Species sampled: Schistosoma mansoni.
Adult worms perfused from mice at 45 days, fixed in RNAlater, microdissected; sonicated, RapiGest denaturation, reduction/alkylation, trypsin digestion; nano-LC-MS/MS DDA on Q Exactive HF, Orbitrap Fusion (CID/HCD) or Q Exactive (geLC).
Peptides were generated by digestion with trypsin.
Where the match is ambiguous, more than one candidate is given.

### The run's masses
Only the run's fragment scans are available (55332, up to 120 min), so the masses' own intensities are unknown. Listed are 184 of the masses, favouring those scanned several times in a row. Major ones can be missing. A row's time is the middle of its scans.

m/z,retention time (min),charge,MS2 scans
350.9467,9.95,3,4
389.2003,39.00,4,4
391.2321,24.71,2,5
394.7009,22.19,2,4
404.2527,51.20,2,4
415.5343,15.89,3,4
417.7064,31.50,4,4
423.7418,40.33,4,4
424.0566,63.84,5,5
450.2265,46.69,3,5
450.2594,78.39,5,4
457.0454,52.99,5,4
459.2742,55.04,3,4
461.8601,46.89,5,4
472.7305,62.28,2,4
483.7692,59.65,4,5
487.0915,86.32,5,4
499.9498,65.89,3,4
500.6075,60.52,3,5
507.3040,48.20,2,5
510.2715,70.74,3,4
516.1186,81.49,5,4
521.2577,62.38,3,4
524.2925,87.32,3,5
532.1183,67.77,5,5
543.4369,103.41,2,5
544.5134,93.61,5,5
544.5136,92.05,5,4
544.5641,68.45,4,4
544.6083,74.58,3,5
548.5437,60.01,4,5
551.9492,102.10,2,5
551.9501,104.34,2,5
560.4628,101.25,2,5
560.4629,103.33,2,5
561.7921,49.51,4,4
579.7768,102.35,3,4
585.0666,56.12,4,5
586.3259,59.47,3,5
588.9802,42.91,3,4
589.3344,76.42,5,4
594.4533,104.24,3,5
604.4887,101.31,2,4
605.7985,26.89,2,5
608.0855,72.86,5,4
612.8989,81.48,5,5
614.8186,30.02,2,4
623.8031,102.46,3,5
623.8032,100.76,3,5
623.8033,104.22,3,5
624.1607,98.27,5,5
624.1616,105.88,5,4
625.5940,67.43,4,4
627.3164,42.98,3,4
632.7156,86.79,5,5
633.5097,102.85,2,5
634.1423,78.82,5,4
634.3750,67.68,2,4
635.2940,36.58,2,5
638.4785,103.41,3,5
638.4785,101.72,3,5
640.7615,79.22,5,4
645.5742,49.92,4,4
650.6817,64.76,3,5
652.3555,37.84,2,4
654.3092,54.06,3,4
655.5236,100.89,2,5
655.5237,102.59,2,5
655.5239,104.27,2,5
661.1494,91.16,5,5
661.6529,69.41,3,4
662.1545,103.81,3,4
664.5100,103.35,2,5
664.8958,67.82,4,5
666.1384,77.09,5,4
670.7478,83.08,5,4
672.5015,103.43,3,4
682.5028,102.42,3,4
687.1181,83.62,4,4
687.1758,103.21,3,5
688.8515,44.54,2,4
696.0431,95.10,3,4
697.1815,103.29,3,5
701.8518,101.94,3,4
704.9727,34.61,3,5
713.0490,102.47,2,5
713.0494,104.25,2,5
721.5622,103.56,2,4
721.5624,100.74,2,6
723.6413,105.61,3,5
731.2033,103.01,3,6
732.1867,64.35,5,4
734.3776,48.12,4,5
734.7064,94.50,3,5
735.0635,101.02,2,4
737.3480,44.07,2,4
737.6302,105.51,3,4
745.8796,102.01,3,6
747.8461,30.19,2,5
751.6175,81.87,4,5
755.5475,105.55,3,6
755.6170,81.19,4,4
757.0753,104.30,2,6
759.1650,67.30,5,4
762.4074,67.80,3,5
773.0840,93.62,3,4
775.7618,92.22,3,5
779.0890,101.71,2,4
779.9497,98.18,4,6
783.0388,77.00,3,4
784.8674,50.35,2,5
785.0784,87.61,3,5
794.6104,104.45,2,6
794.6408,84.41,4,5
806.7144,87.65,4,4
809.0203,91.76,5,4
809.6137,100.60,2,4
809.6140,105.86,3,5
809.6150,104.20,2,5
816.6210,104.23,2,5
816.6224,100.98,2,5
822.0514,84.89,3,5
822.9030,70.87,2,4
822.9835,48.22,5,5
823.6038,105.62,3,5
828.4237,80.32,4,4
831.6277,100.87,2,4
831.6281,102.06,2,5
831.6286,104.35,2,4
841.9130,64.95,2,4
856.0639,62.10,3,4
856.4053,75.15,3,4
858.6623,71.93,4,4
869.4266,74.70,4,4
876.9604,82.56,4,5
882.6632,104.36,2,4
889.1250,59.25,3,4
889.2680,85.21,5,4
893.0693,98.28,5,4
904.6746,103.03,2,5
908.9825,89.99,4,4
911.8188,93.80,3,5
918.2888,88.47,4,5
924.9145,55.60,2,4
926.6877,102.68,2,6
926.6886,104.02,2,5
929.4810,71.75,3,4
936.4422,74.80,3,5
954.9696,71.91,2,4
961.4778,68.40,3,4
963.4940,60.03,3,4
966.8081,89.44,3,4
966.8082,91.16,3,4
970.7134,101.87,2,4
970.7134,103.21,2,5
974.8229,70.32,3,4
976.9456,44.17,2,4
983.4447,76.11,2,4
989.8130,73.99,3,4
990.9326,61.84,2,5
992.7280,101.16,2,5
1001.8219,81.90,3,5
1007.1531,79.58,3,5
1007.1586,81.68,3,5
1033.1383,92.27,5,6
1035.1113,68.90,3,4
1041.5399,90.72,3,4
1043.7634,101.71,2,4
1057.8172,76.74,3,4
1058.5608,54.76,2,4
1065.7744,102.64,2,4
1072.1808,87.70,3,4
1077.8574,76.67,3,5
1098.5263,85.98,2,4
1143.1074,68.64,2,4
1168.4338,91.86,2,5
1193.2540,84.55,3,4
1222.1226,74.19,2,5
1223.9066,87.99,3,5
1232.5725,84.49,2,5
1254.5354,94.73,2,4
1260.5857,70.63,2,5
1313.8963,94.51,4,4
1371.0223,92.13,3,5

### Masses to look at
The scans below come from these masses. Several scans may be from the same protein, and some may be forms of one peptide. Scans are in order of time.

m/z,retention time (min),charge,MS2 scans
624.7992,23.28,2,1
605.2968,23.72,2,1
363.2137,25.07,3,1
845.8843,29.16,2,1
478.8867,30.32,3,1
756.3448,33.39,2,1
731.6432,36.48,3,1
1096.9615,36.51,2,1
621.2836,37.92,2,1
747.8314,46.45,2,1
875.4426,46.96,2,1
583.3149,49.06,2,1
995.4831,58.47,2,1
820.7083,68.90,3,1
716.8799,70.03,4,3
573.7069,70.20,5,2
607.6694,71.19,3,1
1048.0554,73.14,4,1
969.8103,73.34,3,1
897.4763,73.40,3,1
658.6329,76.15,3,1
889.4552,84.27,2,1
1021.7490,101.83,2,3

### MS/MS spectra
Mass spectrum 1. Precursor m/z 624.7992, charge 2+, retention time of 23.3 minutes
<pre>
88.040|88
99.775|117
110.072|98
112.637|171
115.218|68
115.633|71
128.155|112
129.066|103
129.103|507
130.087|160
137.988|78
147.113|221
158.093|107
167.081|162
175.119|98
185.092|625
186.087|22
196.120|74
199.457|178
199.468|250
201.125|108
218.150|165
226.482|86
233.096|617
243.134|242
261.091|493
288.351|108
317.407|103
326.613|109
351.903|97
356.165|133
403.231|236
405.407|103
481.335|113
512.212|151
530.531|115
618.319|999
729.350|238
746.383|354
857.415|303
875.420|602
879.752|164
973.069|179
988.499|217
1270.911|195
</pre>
Possible sequences:
- EMLEQSQNAAK - 99%
Protein: Phosphodiesterase (A0A3Q0KMK5)
Peak assignments: 129.103 y1-H2O, 130.087 y1-NH3, 147.113 y1, 158.093 int. NA-CO, 186.087 int. NA, 201.125 y2-NH3, 218.150 y2, 233.096 a2, 243.134 int. LE, 261.091 b2, 356.165 b3-H2O, 403.231 y4, 618.319 y6, 729.350 y7-NH3, 746.383 y7, 857.415 y8-H2O, 875.420 y8, 988.499 y9

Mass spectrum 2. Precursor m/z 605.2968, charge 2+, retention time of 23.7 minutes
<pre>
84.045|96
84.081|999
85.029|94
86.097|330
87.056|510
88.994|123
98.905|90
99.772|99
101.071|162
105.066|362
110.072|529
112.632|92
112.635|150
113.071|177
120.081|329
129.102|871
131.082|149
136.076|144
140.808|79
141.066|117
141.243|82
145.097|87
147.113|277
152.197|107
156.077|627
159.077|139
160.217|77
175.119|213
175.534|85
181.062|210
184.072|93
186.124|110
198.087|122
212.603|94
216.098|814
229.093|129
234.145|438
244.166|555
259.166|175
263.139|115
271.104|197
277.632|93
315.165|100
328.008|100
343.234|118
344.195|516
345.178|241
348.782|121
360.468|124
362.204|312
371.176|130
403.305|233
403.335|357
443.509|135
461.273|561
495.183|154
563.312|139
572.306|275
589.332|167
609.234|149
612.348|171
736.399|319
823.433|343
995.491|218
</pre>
Possible sequences:
- GTNNSFQVQSK - 99%
Protein: Phosphodiesterase (A0A3Q0KMK5)
Peak assignments: 84.045 Q-NH3 immonium, 84.081 K-NH3 immonium, 87.056 N immonium, 101.071 Q immonium, 120.081 F immonium, 129.102 y1-H2O, 131.082 a2, 141.066 b2-H2O, 147.113 y1, 159.077 b2, 234.145 y2, 315.165 int. VQS, 344.195 y3-H2O, 345.178 y3-NH3, 362.204 y3, 461.273 y4, 572.306 y5-NH3, 589.332 y5, 736.399 y6, 823.433 y7

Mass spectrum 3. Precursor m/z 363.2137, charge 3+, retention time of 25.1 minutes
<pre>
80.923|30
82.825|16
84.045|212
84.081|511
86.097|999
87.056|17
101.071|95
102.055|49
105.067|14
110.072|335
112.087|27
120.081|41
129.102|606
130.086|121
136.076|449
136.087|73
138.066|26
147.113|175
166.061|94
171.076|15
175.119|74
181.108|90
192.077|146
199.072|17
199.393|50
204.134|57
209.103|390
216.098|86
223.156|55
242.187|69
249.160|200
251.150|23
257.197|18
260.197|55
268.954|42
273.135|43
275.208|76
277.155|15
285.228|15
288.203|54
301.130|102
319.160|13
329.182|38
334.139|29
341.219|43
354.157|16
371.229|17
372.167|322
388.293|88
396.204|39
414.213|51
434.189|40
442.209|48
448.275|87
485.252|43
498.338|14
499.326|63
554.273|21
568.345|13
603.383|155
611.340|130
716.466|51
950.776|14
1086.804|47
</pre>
Possible sequences:
- AHYLSQLKK - 99%
Protein: Large ribosomal subunit protein uL18 (A0A5K4FC15)
Peak assignments: 84.045 Q-NH3 immonium, 84.081 K-NH3 immonium, 86.097 L/I immonium, 101.071 Q immonium, 110.072 H immonium, 129.102 y1-H2O, 130.086 y1-NH3, 136.076 Y immonium, 147.113 y1, 181.108 a2, 209.103 b2, 216.098 int. SQ, 242.187 int. LK, 249.160 int. YL-CO, 257.197 y2-H2O, 273.135 int. HY-CO, 275.208 y2, 277.155 int. YL, 301.130 int. HY, 329.182 int. LSQ, 354.157 b3-H2O, 372.167 b3, 388.293 y3, 414.213 int. HYL, 485.252 b4, 498.338 y4-H2O, 499.326 y4-NH3, 554.273 b5-H2O, 603.383 y5, 716.466 y6

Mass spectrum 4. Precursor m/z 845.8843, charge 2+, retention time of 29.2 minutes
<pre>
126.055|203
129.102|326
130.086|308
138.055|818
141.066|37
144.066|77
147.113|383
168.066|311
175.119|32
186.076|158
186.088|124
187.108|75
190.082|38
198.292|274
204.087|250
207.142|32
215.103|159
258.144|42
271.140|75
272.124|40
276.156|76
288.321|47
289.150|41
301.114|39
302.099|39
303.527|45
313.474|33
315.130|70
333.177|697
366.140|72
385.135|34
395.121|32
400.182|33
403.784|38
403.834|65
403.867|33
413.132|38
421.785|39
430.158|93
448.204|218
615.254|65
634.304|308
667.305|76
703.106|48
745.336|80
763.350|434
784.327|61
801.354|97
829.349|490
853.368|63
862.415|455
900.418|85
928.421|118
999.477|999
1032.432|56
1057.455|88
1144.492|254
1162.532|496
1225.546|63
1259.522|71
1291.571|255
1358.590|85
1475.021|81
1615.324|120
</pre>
Possible sequences:
- VDGQEYHVESVDGEK - 99%
Protein: Large ribosomal subunit protein uL18 (A0A5K4FC15)
Peak assignments: 129.102 y1-H2O, 130.086 y1-NH3, 147.113 y1, 186.088 int. GQ, 187.108 a2, 215.103 b2, 258.144 y2-H2O, 272.124 b3, 276.156 y2, 301.114 int. DGQ, 302.099 int. DGE, 315.130 int. GQE, 333.177 y3, 400.182 b4, 430.158 int. DGQE, 448.204 y4, 634.304 y6, 745.336 y7-H2O, 763.350 y7, 801.354 a7, 829.349 b7, 862.415 y8, 900.418 a8, 928.421 b8, 999.477 y9, 1057.455 b9, 1144.492 b10, 1162.532 y10, 1225.546 b11-H2O, 1291.571 y11, 1358.590 b12

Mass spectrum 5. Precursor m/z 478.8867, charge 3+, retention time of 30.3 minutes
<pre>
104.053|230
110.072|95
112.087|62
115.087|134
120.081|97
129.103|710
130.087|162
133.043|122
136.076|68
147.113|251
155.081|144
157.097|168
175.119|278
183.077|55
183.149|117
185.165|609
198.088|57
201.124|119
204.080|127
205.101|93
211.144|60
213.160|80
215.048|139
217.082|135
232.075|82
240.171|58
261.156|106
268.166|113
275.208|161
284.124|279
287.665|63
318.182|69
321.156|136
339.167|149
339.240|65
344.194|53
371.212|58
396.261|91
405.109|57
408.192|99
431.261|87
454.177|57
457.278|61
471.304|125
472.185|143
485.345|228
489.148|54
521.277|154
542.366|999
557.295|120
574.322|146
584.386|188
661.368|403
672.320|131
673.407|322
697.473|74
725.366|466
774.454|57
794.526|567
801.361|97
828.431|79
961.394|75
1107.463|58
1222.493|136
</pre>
Possible sequences:
- VIDEC(cam)EDGWRR - 90%
Protein: 6-phosphogluconate dehydrogenase, decarboxylating (A0A5K4F8U0)
Peak assignments: 112.087 R-NH3 immonium, 133.043 C(cam) immonium, 175.119 y1, 185.165 a2, 213.160 b2, 287.665 y4^2, 557.295 y4-NH3, 574.322 y4, 672.320 y5-NH3, 801.361 y6-NH3, 961.394 y7-NH3, 1107.463 y8, 1222.493 y9

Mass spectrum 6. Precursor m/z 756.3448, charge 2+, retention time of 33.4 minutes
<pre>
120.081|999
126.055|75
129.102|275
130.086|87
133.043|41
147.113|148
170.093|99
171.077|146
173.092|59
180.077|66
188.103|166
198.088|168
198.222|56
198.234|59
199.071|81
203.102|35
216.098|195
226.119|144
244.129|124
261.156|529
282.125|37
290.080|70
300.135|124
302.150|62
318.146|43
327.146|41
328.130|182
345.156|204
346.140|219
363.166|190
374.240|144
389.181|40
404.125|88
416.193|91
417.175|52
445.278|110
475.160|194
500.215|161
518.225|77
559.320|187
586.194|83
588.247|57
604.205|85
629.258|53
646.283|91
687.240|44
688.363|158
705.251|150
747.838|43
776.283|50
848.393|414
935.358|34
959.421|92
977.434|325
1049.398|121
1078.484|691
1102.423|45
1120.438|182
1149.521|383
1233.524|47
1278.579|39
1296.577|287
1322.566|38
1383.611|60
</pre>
Possible sequences:
- QSFATEC(cam)ENAINK - 99%
Protein: Ferritin-2 heavy chain (SCM-2, P25320)
Peak assignments: 120.081 F immonium, 129.102 y1-H2O, 130.086 y1-NH3, 133.043 C(cam) immonium, 147.113 y1, 173.092 int. AT, 188.103 a2, 198.088 b2-H2O, 199.071 b2-NH3, 216.098 b2, 244.129 y2-NH3, 261.156 y2, 290.080 int. EC(cam), 345.156 b3-H2O, 346.140 b3-NH3, 363.166 b3, 374.240 y3, 404.125 int. C(cam)EN, 416.193 b4-H2O, 417.175 b4-NH3, 445.278 y4, 475.160 int. C(cam)ENA, 518.225 b5-NH3, 559.320 y5, 646.283 b6-H2O, 688.363 y6, 747.838 precursor-NH3^2, 848.393 y7, 935.358 b8-H2O, 959.421 y8-H2O, 977.434 y8, 1049.398 b9-H2O, 1078.484 y9, 1120.438 b10-H2O, 1149.521 y10, 1233.524 b11-H2O, 1278.579 y11-H2O, 1383.611 y12

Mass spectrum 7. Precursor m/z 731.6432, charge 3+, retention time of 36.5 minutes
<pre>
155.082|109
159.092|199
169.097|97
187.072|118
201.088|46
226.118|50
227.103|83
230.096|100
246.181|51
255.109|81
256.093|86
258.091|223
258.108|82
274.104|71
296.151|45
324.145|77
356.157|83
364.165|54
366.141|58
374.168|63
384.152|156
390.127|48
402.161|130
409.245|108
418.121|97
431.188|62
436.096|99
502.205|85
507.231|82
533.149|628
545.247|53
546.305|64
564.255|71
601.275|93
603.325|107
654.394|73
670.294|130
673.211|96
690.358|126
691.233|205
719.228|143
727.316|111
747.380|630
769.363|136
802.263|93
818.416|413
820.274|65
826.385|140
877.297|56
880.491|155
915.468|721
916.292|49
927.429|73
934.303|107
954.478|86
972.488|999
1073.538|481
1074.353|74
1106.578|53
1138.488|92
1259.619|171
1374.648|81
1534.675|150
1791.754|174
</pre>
Possible sequences:
- AGSGEPC(cam)C(cam)DWTGPAGSGHYVK - 99%
Protein: 6-phosphogluconate dehydrogenase, decarboxylating (A0A5K4F8U0)
Peak assignments: 155.082 int. GP, 159.092 W immonium, 169.097 int. PA, 187.072 int. GE, 226.118 int. GPA, 227.103 int. EP, 230.096 int. PC(cam)-CO, 246.181 y2, 255.109 b4-H2O, 256.093 int. SGE-H2O, 258.091 int. PC(cam), 274.104 int. SGE, 374.168 a5, 384.152 b5-H2O, 402.161 b5, 409.245 y3, 418.121 int. PC(cam)C(cam), 436.096 int. C(cam)C(cam)D, 507.231 int. PAGSGH, 533.149 int. PC(cam)C(cam)D, 546.305 y4, 603.325 y5, 690.358 y6, 719.228 int. PC(cam)C(cam)DW, 747.380 y7, 818.416 y8, 820.274 int. PC(cam)C(cam)DWT, 915.468 y9, 916.292 b9-H2O, 934.303 b9, 954.478 y10-H2O, 972.488 y10, 1073.538 y11, 1259.619 y12, 1374.648 y13, 1534.675 y14, 1791.754 y16

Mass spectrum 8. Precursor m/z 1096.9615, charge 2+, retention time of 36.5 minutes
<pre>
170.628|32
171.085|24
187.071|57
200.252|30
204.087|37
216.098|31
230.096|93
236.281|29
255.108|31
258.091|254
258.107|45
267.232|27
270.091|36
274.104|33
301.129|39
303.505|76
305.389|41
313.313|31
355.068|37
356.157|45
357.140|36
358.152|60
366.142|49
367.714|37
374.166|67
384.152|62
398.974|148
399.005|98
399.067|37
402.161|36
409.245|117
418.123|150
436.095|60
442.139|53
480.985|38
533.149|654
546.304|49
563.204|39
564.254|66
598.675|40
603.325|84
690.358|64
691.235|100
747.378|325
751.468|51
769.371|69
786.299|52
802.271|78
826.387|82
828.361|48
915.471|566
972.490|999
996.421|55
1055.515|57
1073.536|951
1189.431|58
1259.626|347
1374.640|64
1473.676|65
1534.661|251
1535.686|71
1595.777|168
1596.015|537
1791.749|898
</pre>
The same neutral mass as scan 7, at another charge and at about the same time. The peaks in common include that scan's y7, y9, y10, y11, y12, y13, y14 and y16.
Possible sequences:
- AGSGEPC(cam)C(cam)DWTGPAGSGHYVK - 99%
Protein: 6-phosphogluconate dehydrogenase, decarboxylating (A0A5K4F8U0)
Peak assignments: 187.071 int. GE, 216.098 b3, 230.096 int. PC(cam)-CO, 255.108 b4-H2O, 258.091 int. PC(cam), 274.104 int. SGE, 301.129 int. HY, 358.152 int. GHY, 374.166 a5, 384.152 b5-H2O, 402.161 b5, 409.245 y3, 418.123 int. PC(cam)C(cam), 436.095 int. C(cam)C(cam)D, 533.149 int. PC(cam)C(cam)D, 546.304 y4, 603.325 y5, 690.358 y6, 747.378 y7, 915.471 y9, 972.490 y10, 1073.536 y11, 1259.626 y12, 1374.640 y13, 1534.661 y14, 1791.749 y16

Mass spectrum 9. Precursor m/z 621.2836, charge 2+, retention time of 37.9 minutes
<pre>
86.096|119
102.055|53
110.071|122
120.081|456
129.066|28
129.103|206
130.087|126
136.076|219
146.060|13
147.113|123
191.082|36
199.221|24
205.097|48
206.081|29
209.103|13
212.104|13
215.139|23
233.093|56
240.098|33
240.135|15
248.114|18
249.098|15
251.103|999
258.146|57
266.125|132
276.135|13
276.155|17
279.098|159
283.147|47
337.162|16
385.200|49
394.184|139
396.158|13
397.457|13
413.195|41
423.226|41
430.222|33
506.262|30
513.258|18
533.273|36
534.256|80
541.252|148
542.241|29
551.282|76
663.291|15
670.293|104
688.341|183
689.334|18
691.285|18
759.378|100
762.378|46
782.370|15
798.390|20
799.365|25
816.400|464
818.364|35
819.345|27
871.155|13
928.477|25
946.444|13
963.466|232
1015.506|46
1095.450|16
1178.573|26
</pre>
Possible sequences:
- DYFGAHQFEK - 99%
Protein: 6-phosphogluconate dehydrogenase, decarboxylating (A0A5K4F8U0)
Peak assignments: 102.055 E immonium, 110.071 H immonium, 120.081 F immonium, 129.066 int. GA, 129.103 y1-H2O, 130.087 y1-NH3, 136.076 Y immonium, 147.113 y1, 205.097 int. FG, 209.103 int. AH, 251.103 a2, 258.146 y2-H2O, 266.125 int. HQ, 276.135 int. QF, 276.155 y2, 279.098 b2, 337.162 int. AHQ, 394.184 int. GAHQ, 413.195 int. HQF, 423.226 y3, 533.273 y4-H2O, 534.256 y4-NH3, 551.282 y4, 663.291 a6, 688.341 y5, 691.285 b6, 759.378 y6, 798.390 y7-H2O, 799.365 y7-NH3, 816.400 y7, 819.345 b7, 946.444 y8-NH3, 963.466 y8, 1095.450 b9

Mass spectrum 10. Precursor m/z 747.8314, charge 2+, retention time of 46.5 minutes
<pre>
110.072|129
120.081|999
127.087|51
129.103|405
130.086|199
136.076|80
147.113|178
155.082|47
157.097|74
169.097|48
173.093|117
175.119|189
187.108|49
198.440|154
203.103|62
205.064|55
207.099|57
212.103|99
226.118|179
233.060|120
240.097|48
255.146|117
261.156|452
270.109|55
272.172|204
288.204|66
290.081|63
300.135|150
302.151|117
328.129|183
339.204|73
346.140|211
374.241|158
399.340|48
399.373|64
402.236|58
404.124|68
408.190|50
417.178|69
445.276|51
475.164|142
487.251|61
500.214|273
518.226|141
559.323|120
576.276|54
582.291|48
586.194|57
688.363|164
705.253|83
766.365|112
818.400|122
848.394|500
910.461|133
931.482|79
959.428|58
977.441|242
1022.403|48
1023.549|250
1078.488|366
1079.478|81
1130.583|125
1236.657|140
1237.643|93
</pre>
Against scan 6, the neutral mass is about 17.03 Da lighter. The peaks in common include scan 6's y2, y3, y4, y5, y6, y7, y8 and y9. Shifted by that mass: scan 6's b3 to 346.140.
Possible sequences:
- (pyro)-QSFATEC(cam)ENAINK - 99%
Protein: Ferritin-2 heavy chain (SCM-2, P25320)
Peak assignments: 120.081 F immonium, 129.103 y1-H2O, 130.086 y1-NH3, 147.113 y1, 155.082 int. AT-H2O, 173.093 int. AT, 261.156 y2, 290.081 int. EC(cam), 328.129 b3-H2O, 346.140 b3, 374.241 y3, 404.124 int. C(cam)EN, 417.178 b4, 445.276 y4, 475.164 int. C(cam)ENA, 500.214 b5-H2O, 518.226 b5, 559.323 y5, 688.363 y6, 848.394 y7, 959.428 y8-H2O, 977.441 y8, 1078.488 y9

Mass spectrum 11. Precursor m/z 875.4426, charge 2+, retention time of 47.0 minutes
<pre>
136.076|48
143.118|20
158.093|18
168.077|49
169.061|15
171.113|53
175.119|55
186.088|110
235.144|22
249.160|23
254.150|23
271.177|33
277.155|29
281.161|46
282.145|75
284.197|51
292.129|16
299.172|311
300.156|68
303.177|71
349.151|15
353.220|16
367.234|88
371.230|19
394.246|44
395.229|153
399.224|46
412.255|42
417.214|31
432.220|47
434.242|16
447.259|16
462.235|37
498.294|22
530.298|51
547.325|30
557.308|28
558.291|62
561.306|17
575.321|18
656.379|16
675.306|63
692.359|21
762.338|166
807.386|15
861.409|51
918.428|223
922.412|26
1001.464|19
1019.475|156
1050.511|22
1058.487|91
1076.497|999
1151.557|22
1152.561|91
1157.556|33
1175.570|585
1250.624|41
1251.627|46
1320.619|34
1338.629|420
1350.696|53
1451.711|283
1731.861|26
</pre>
Possible sequences:
- QGILYVGTGVSGGEEGAR - 99%
Protein: 6-phosphogluconate dehydrogenase, decarboxylating (A0A5K4F8U0)
Peak assignments: 136.076 Y immonium, 158.093 a2, 168.077 b2-H2O, 169.061 b2-NH3, 175.119 y1, 186.088 b2, 249.160 int. LY-CO, 271.177 a3, 277.155 int. LY, 281.161 b3-H2O, 282.145 b3-NH3, 284.197 int. GIL, 299.172 b3, 303.177 y3, 394.246 b4-H2O, 395.229 b4-NH3, 412.255 b4, 432.220 y4, 447.259 int. GILY, 547.325 a5, 557.308 b5-H2O, 558.291 b5-NH3, 575.321 b5, 656.379 b6-H2O, 675.306 y7, 762.338 y8, 861.409 y9, 918.428 y10, 1001.464 y11-H2O, 1019.475 y11, 1058.487 y12-H2O, 1076.497 y12, 1157.556 y13-H2O, 1175.570 y13, 1320.619 y14-H2O, 1338.629 y14, 1451.711 y15
Likely interfering peptide: VAEVVVTKDDC(cam)LLMR, 2+, precursor 874.46. Ions: 171.113 b2, 300.156 b3, 399.224 b4, 498.294 b5, 692.359 y5, 807.386 y6, 922.412 y7, 1050.511 y8, 1151.557 y9, 1250.624 y10

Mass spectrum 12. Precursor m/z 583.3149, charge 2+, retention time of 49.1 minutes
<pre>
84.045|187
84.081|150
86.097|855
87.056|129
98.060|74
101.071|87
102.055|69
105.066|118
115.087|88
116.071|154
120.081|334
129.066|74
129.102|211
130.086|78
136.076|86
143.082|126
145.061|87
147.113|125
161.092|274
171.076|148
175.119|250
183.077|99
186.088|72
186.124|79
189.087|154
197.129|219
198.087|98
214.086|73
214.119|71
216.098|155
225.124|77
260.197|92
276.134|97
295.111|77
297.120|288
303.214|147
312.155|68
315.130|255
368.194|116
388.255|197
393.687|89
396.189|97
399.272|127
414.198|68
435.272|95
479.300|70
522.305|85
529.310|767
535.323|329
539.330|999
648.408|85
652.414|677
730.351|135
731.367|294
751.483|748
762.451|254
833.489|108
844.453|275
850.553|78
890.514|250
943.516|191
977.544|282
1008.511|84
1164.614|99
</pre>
Possible sequences:
- TSSGANIFGALK - 99%
Protein: Large ribosomal subunit protein uL18 (A0A5K4FC15)
Peak assignments: 84.081 K-NH3 immonium, 86.097 L/I immonium, 87.056 N immonium, 120.081 F immonium, 129.102 y1-H2O, 130.086 y1-NH3, 147.113 y1, 161.092 a2, 171.076 b2-H2O, 189.087 b2, 198.087 int. SGA-H2O, 216.098 int. SGA, 260.197 y2, 276.134 int. FGA, 315.130 b4-H2O, 388.255 y4, 535.323 y5, 648.408 y6, 762.451 y7, 833.489 y8, 890.514 y9, 977.544 y10
Likely interfering peptide: EANVVLPPLGR, 2+, precursor 582.84. Ions: 175.119 y1, 414.198 b4, 539.330 y5, 652.414 y6, 751.483 y7, 850.553 y8

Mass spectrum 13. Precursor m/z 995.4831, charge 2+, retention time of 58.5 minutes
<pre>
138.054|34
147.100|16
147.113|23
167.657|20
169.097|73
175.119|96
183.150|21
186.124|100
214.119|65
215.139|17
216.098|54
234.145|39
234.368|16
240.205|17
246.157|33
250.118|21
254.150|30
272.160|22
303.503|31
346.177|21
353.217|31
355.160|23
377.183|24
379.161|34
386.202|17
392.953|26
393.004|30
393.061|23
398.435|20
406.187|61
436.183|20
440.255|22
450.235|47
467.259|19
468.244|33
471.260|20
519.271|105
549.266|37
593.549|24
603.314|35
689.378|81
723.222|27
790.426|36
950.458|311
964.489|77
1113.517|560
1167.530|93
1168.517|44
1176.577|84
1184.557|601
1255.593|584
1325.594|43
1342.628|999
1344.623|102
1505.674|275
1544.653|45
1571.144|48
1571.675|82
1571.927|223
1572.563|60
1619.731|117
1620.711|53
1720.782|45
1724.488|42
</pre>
Possible sequences:
- VGLTNYSAAYC(cam)TGLLC(cam)AR - 99%
Protein: Large ribosomal subunit protein uL18 (A0A5K4FC15)
Peak assignments: 175.119 y1, 215.139 int. LT, 216.098 int. TN, 246.157 y2, 254.150 int. GLT-H2O, 272.160 int. GLT, 353.217 b4-H2O, 379.161 int. TNY, 386.202 int. GLTN, 406.187 y3, 436.183 int. NYSA, 467.259 b5-H2O, 468.244 b5-NH3, 519.271 y4, 689.378 y6, 790.426 y7, 950.458 y8, 1113.517 y9, 1167.530 y10-NH3, 1184.557 y10, 1255.593 y11, 1325.594 y12-NH3, 1342.628 y12, 1619.731 y14, 1720.782 y15

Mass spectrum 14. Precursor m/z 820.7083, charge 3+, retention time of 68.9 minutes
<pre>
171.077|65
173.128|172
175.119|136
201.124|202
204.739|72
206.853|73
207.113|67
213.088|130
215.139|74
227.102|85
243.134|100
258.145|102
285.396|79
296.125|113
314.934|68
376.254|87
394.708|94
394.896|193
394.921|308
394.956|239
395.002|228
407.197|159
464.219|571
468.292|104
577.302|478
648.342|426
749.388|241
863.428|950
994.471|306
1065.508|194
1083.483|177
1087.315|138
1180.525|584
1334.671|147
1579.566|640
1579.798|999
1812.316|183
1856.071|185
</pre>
Possible sequences:
- C(cam)PTKTEFSSLEDAMNTALGMEK - 90%
Protein: a variant or close relative of Ferritin-2 heavy chain (SCM-2, P25320)
Peak assignments: 173.128 int. SL-CO, 201.124 int. SL, 215.139 int. LE-CO, 243.134 int. LE, 258.145 y2-H2O, 407.197 y3, 464.219 y4, 577.302 y5, 648.342 y6, 749.388 y7, 863.428 y8, 994.471 y9, 1065.508 y10, 1180.525 y11

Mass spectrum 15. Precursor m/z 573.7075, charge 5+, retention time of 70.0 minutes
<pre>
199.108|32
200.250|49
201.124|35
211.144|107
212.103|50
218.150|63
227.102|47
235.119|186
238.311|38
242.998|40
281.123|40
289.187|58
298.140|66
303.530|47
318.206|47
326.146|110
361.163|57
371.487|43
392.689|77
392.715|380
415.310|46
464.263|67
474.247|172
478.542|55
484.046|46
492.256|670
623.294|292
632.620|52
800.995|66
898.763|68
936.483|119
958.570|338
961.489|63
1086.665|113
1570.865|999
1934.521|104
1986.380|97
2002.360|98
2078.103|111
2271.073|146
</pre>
Possible sequences:
- HGPSLMPGGNPEAWPHIKPIFQAIAAK - 60%
Protein: 6-phosphogluconate dehydrogenase, decarboxylating (A0A5K4F8U0), if the peptide is right
Peak assignments: 201.124 y2-NH3, 212.103 int. PGG, 218.150 y2, 289.187 y3, 298.140 int. PEA, 326.146 int. PGGN, 361.163 b4-H2O, 464.263 a5, 474.247 b5-H2O, 492.256 b5, 623.294 b6, 958.570 y9, 1086.665 y10

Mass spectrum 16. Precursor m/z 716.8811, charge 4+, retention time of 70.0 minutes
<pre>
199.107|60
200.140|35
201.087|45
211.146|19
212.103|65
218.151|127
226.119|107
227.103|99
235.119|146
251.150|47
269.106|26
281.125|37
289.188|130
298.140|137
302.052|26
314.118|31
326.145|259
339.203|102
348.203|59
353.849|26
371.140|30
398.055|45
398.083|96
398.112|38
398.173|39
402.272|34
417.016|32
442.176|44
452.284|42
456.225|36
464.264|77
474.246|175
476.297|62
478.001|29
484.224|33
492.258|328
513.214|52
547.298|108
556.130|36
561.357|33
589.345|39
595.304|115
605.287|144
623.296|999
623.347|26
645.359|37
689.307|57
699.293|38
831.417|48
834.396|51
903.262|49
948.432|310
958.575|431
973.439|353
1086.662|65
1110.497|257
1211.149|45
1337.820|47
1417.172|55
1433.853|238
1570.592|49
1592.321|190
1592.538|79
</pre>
Possible sequences:
- HGPSLMPGGNPEAWPHIKPIFQAIAAK - 90%
Protein: 6-phosphogluconate dehydrogenase, decarboxylating (A0A5K4F8U0)
Peak assignments: 199.107 int. PE-CO, 200.140 y2-H2O, 201.087 int. EA, 211.146 int. PI, 212.103 int. NP, 218.151 y2, 227.103 int. PE, 235.119 int. PH, 251.150 int. HI, 289.188 y3, 298.140 int. PEA, 326.145 int. PGGN, 348.203 int. PHI, 402.272 y4, 464.264 a5, 474.246 b5-H2O, 476.297 int. PHIK, 492.258 b5, 595.304 a6, 605.287 b6-H2O, 623.296 b6, 834.396 b9, 948.432 b10, 958.575 y9, 1086.662 y10, 1433.853 y13

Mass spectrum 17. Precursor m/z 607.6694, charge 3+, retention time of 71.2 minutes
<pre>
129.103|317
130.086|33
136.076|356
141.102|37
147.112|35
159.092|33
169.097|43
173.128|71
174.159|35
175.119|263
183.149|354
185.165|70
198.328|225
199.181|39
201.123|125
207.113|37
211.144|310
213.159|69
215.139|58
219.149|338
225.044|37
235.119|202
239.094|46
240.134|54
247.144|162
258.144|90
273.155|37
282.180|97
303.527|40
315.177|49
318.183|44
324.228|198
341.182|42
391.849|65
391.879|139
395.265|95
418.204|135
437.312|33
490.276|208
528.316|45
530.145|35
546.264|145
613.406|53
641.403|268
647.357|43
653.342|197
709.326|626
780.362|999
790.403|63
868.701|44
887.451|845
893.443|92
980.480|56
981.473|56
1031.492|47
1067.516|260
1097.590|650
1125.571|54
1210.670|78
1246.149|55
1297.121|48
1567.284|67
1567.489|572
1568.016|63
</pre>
Possible sequences:
- FVAPILLSSLAYQNER - 99%
Protein: Phosphodiesterase (A0A3Q0KMK5)
Peak assignments: 136.076 Y immonium, 175.119 y1, 219.149 a2, 247.144 b2, 282.180 int. API, 318.183 b3, 324.228 int. PIL, 395.265 int. APIL, 418.204 y3, 437.312 int. PILL, 528.316 b5, 546.264 y4, 613.406 a6, 641.403 b6, 709.326 y5, 780.362 y6, 893.443 y7, 980.480 y8, 1067.516 y9

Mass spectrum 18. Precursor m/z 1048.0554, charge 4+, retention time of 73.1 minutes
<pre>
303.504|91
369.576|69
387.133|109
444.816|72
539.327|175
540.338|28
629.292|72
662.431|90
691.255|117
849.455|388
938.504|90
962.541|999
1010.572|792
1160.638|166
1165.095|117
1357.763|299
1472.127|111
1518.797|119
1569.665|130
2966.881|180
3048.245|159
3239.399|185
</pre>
Possible sequences:
- VVSHGALNAIPTPVFSSALSFYDGIKC(cam)PHLPANLIQAQR - 60%
Protein: 6-phosphogluconate dehydrogenase, decarboxylating (A0A5K4F8U0), if the peptide is right
Peak assignments: 849.455 b9, 962.541 b10, 1010.572 y9, 1160.638 b12, 1357.763 y12

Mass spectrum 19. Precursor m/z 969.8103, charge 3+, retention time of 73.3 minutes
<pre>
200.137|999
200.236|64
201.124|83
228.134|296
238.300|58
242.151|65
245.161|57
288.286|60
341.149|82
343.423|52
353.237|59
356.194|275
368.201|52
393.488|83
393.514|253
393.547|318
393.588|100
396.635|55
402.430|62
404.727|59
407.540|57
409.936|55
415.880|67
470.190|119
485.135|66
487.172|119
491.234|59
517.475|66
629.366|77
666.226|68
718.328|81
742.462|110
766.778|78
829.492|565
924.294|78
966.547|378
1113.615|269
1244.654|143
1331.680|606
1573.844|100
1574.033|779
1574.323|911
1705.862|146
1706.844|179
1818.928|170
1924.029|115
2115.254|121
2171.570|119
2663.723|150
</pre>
Possible sequences:
- NIQPENETYLC(cam)TLSMFHSLNLINR - 90%
Protein: Phosphodiesterase (A0A3Q0KMK5)
Peak assignments: 200.137 a2, 201.124 int. LS, 228.134 b2, 242.151 int. IQ, 356.194 b3, 470.190 int. PENE, 629.366 y5, 742.462 y6, 829.492 y7, 966.547 y8, 1113.615 y9, 1244.654 y10, 1331.680 y11, 1705.862 y14, 1818.928 y15

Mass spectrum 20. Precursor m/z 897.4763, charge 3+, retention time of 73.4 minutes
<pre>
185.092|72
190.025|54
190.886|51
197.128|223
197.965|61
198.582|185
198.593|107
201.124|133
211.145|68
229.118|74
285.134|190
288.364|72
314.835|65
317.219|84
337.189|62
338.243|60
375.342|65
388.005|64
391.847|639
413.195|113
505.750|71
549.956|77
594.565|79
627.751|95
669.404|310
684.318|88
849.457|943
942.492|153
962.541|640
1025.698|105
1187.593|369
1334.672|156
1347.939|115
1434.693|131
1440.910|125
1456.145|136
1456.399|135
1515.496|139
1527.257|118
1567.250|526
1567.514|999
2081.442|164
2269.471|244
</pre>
Possible sequences:
- VVSHGALNAIPTPVFSSALSFYDGIK - 60%
Protein: 6-phosphogluconate dehydrogenase, decarboxylating (A0A5K4F8U0), if the peptide is right
Peak assignments: 317.219 y3, 849.457 b9, 942.492 y8, 962.541 b10, 1187.593 y11, 1334.672 y12

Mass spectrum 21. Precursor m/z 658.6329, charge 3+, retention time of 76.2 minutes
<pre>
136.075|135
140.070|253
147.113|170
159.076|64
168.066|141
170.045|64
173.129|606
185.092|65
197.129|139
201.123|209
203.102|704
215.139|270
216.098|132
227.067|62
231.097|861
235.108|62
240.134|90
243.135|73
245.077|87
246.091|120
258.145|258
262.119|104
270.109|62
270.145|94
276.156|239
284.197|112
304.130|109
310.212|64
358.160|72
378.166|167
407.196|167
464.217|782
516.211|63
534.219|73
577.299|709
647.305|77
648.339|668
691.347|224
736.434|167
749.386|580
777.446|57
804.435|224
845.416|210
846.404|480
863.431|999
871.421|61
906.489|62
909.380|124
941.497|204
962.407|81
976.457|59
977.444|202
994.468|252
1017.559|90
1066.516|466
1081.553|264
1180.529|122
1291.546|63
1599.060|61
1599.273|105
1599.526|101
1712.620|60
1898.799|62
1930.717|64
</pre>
Against scan 14, the neutral mass is about 486.23 Da lighter. Shared peaks include that scan's y3, y4, y5, y6, y7, y8, y9 and y11.
Possible sequences:
- TEFSSLEDAMNTALGMEK - 99%
Protein: Ferritin-2 heavy chain (SCM-2, P25320)
Peak assignments: 147.113 y1, 173.129 int. SL-CO, 201.123 int. SL, 203.102 a2, 215.139 int. LE-CO, 216.098 int. NT, 227.067 int. ED-H2O, 231.097 b2, 235.108 int. FS, 243.135 int. LE, 245.077 int. ED, 246.091 int. MN, 258.145 y2-H2O, 276.156 y2, 358.160 int. LED, 378.166 b3, 407.196 y3, 464.217 y4, 534.219 b5-H2O, 577.299 y5, 647.305 b6-H2O, 648.339 y6, 749.386 y7, 845.416 y8-H2O, 846.404 y8-NH3, 863.431 y8, 909.380 b8, 962.407 b9-H2O, 976.457 y9-H2O, 977.444 y9-NH3, 994.468 y9, 1180.529 y11

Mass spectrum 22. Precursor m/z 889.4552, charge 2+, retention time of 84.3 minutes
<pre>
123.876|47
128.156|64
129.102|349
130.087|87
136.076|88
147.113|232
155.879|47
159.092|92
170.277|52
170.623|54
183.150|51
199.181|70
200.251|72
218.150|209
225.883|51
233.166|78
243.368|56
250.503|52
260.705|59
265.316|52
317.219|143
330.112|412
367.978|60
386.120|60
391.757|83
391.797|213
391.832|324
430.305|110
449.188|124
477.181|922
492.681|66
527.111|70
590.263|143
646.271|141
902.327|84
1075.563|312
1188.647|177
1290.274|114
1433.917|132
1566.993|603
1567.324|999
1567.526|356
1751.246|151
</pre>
Possible sequences:
- C(pyrocam)SVFLLDSETNVLVAK - 70%
Protein: Phosphodiesterase (A0A3Q0KMK5), if the peptide is right
Peak assignments: 129.102 y1-H2O, 130.087 y1-NH3, 147.113 y1, 218.150 y2, 317.219 y3, 330.112 b3, 430.305 y4, 449.188 a4, 477.181 b4, 590.263 b5, 1075.563 y10, 1188.647 y11

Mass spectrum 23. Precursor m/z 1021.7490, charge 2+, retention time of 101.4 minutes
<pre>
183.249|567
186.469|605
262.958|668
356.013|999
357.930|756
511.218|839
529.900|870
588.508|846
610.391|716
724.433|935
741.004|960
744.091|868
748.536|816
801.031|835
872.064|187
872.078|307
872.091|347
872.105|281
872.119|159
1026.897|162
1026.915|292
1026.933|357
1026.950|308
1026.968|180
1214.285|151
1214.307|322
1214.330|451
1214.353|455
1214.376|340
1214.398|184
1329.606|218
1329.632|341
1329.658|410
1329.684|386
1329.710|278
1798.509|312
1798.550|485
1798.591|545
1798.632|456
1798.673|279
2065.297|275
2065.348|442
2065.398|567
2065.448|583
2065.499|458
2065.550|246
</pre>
Possible sequences: unknown

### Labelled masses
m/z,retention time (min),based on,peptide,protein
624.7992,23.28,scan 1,EMLEQSQNAAK,Phosphodiesterase (A0A3Q0KMK5)
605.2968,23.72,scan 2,GTNNSFQVQSK,Phosphodiesterase (A0A3Q0KMK5)
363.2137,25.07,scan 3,AHYLSQLKK,Large ribosomal subunit protein uL18 (A0A5K4FC15)
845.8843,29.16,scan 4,VDGQEYHVESVDGEK,Large ribosomal subunit protein uL18 (A0A5K4FC15)
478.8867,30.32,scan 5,VIDEC(cam)EDGWRR,"6-phosphogluconate dehydrogenase, decarboxylating (A0A5K4F8U0)"
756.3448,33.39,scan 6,QSFATEC(cam)ENAINK,SCM-2
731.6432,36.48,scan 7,AGSGEPC(cam)C(cam)DWTGPAGSGHYVK,"6-phosphogluconate dehydrogenase, decarboxylating (A0A5K4F8U0)"
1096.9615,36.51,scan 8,AGSGEPC(cam)C(cam)DWTGPAGSGHYVK,"6-phosphogluconate dehydrogenase, decarboxylating (A0A5K4F8U0)"
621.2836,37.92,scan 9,DYFGAHQFEK,"6-phosphogluconate dehydrogenase, decarboxylating (A0A5K4F8U0)"
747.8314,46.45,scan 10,(pyro)-QSFATEC(cam)ENAINK,SCM-2
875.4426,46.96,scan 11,QGILYVGTGVSGGEEGAR,"6-phosphogluconate dehydrogenase, decarboxylating (A0A5K4F8U0)"
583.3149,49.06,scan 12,TSSGANIFGALK,Large ribosomal subunit protein uL18 (A0A5K4FC15)
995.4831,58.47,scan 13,VGLTNYSAAYC(cam)TGLLC(cam)AR,Large ribosomal subunit protein uL18 (A0A5K4FC15)
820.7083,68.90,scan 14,C(cam)PTKTEFSSLEDAMNTALGMEK,a variant or close relative of SCM-2
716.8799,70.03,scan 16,HGPSLMPGGNPEAWPHIKPIFQAIAAK,"6-phosphogluconate dehydrogenase, decarboxylating (A0A5K4F8U0)"
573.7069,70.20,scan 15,HGPSLMPGGNPEAWPHIKPIFQAIAAK (uncertain),"6-phosphogluconate dehydrogenase, decarboxylating (A0A5K4F8U0), if the peptide is right"
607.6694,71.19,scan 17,FVAPILLSSLAYQNER,Phosphodiesterase (A0A3Q0KMK5)
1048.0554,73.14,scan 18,VVSHGALNAIPTPVFSSALSFYDGIKC(cam)PHLPANLIQAQR (uncertain),"6-phosphogluconate dehydrogenase, decarboxylating (A0A5K4F8U0), if the peptide is right"
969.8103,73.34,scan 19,NIQPENETYLC(cam)TLSMFHSLNLINR,Phosphodiesterase (A0A3Q0KMK5)
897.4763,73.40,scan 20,VVSHGALNAIPTPVFSSALSFYDGIK (uncertain),"6-phosphogluconate dehydrogenase, decarboxylating (A0A5K4F8U0), if the peptide is right"
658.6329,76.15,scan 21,TEFSSLEDAMNTALGMEK,SCM-2
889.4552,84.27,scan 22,C(pyrocam)SVFLLDSETNVLVAK (uncertain),"Phosphodiesterase (A0A3Q0KMK5), if the peptide is right"
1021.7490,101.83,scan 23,unassigned,-

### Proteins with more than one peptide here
- Scans 1, 2, 17 and 19: 4 peptides of Phosphodiesterase (A0A3Q0KMK5). These scans cover residues 29-39, 360-375, 614-637 and 709-719 of its 965 residues. Scan 22 may belong here too.
- Scans 3, 4, 12 and 13: 4 peptides of Large ribosomal subunit protein uL18 (A0A5K4FC15). These scans cover residues 90-107, 125-139, 153-164 and 285-293 of its 299 residues.
- Scans 5, 7, 8, 9, 11 and 16: 5 peptides of 6-phosphogluconate dehydrogenase, decarboxylating (A0A5K4F8U0). These scans cover residues 133-198, 416-426 and 466-475 of its 501 residues. Scans 15, 18 and 20 may belong here too.
- Scans 6, 10, 14 and 21: 3 peptides of Ferritin-2 heavy chain (SCM-2, P25320) or of its close relatives.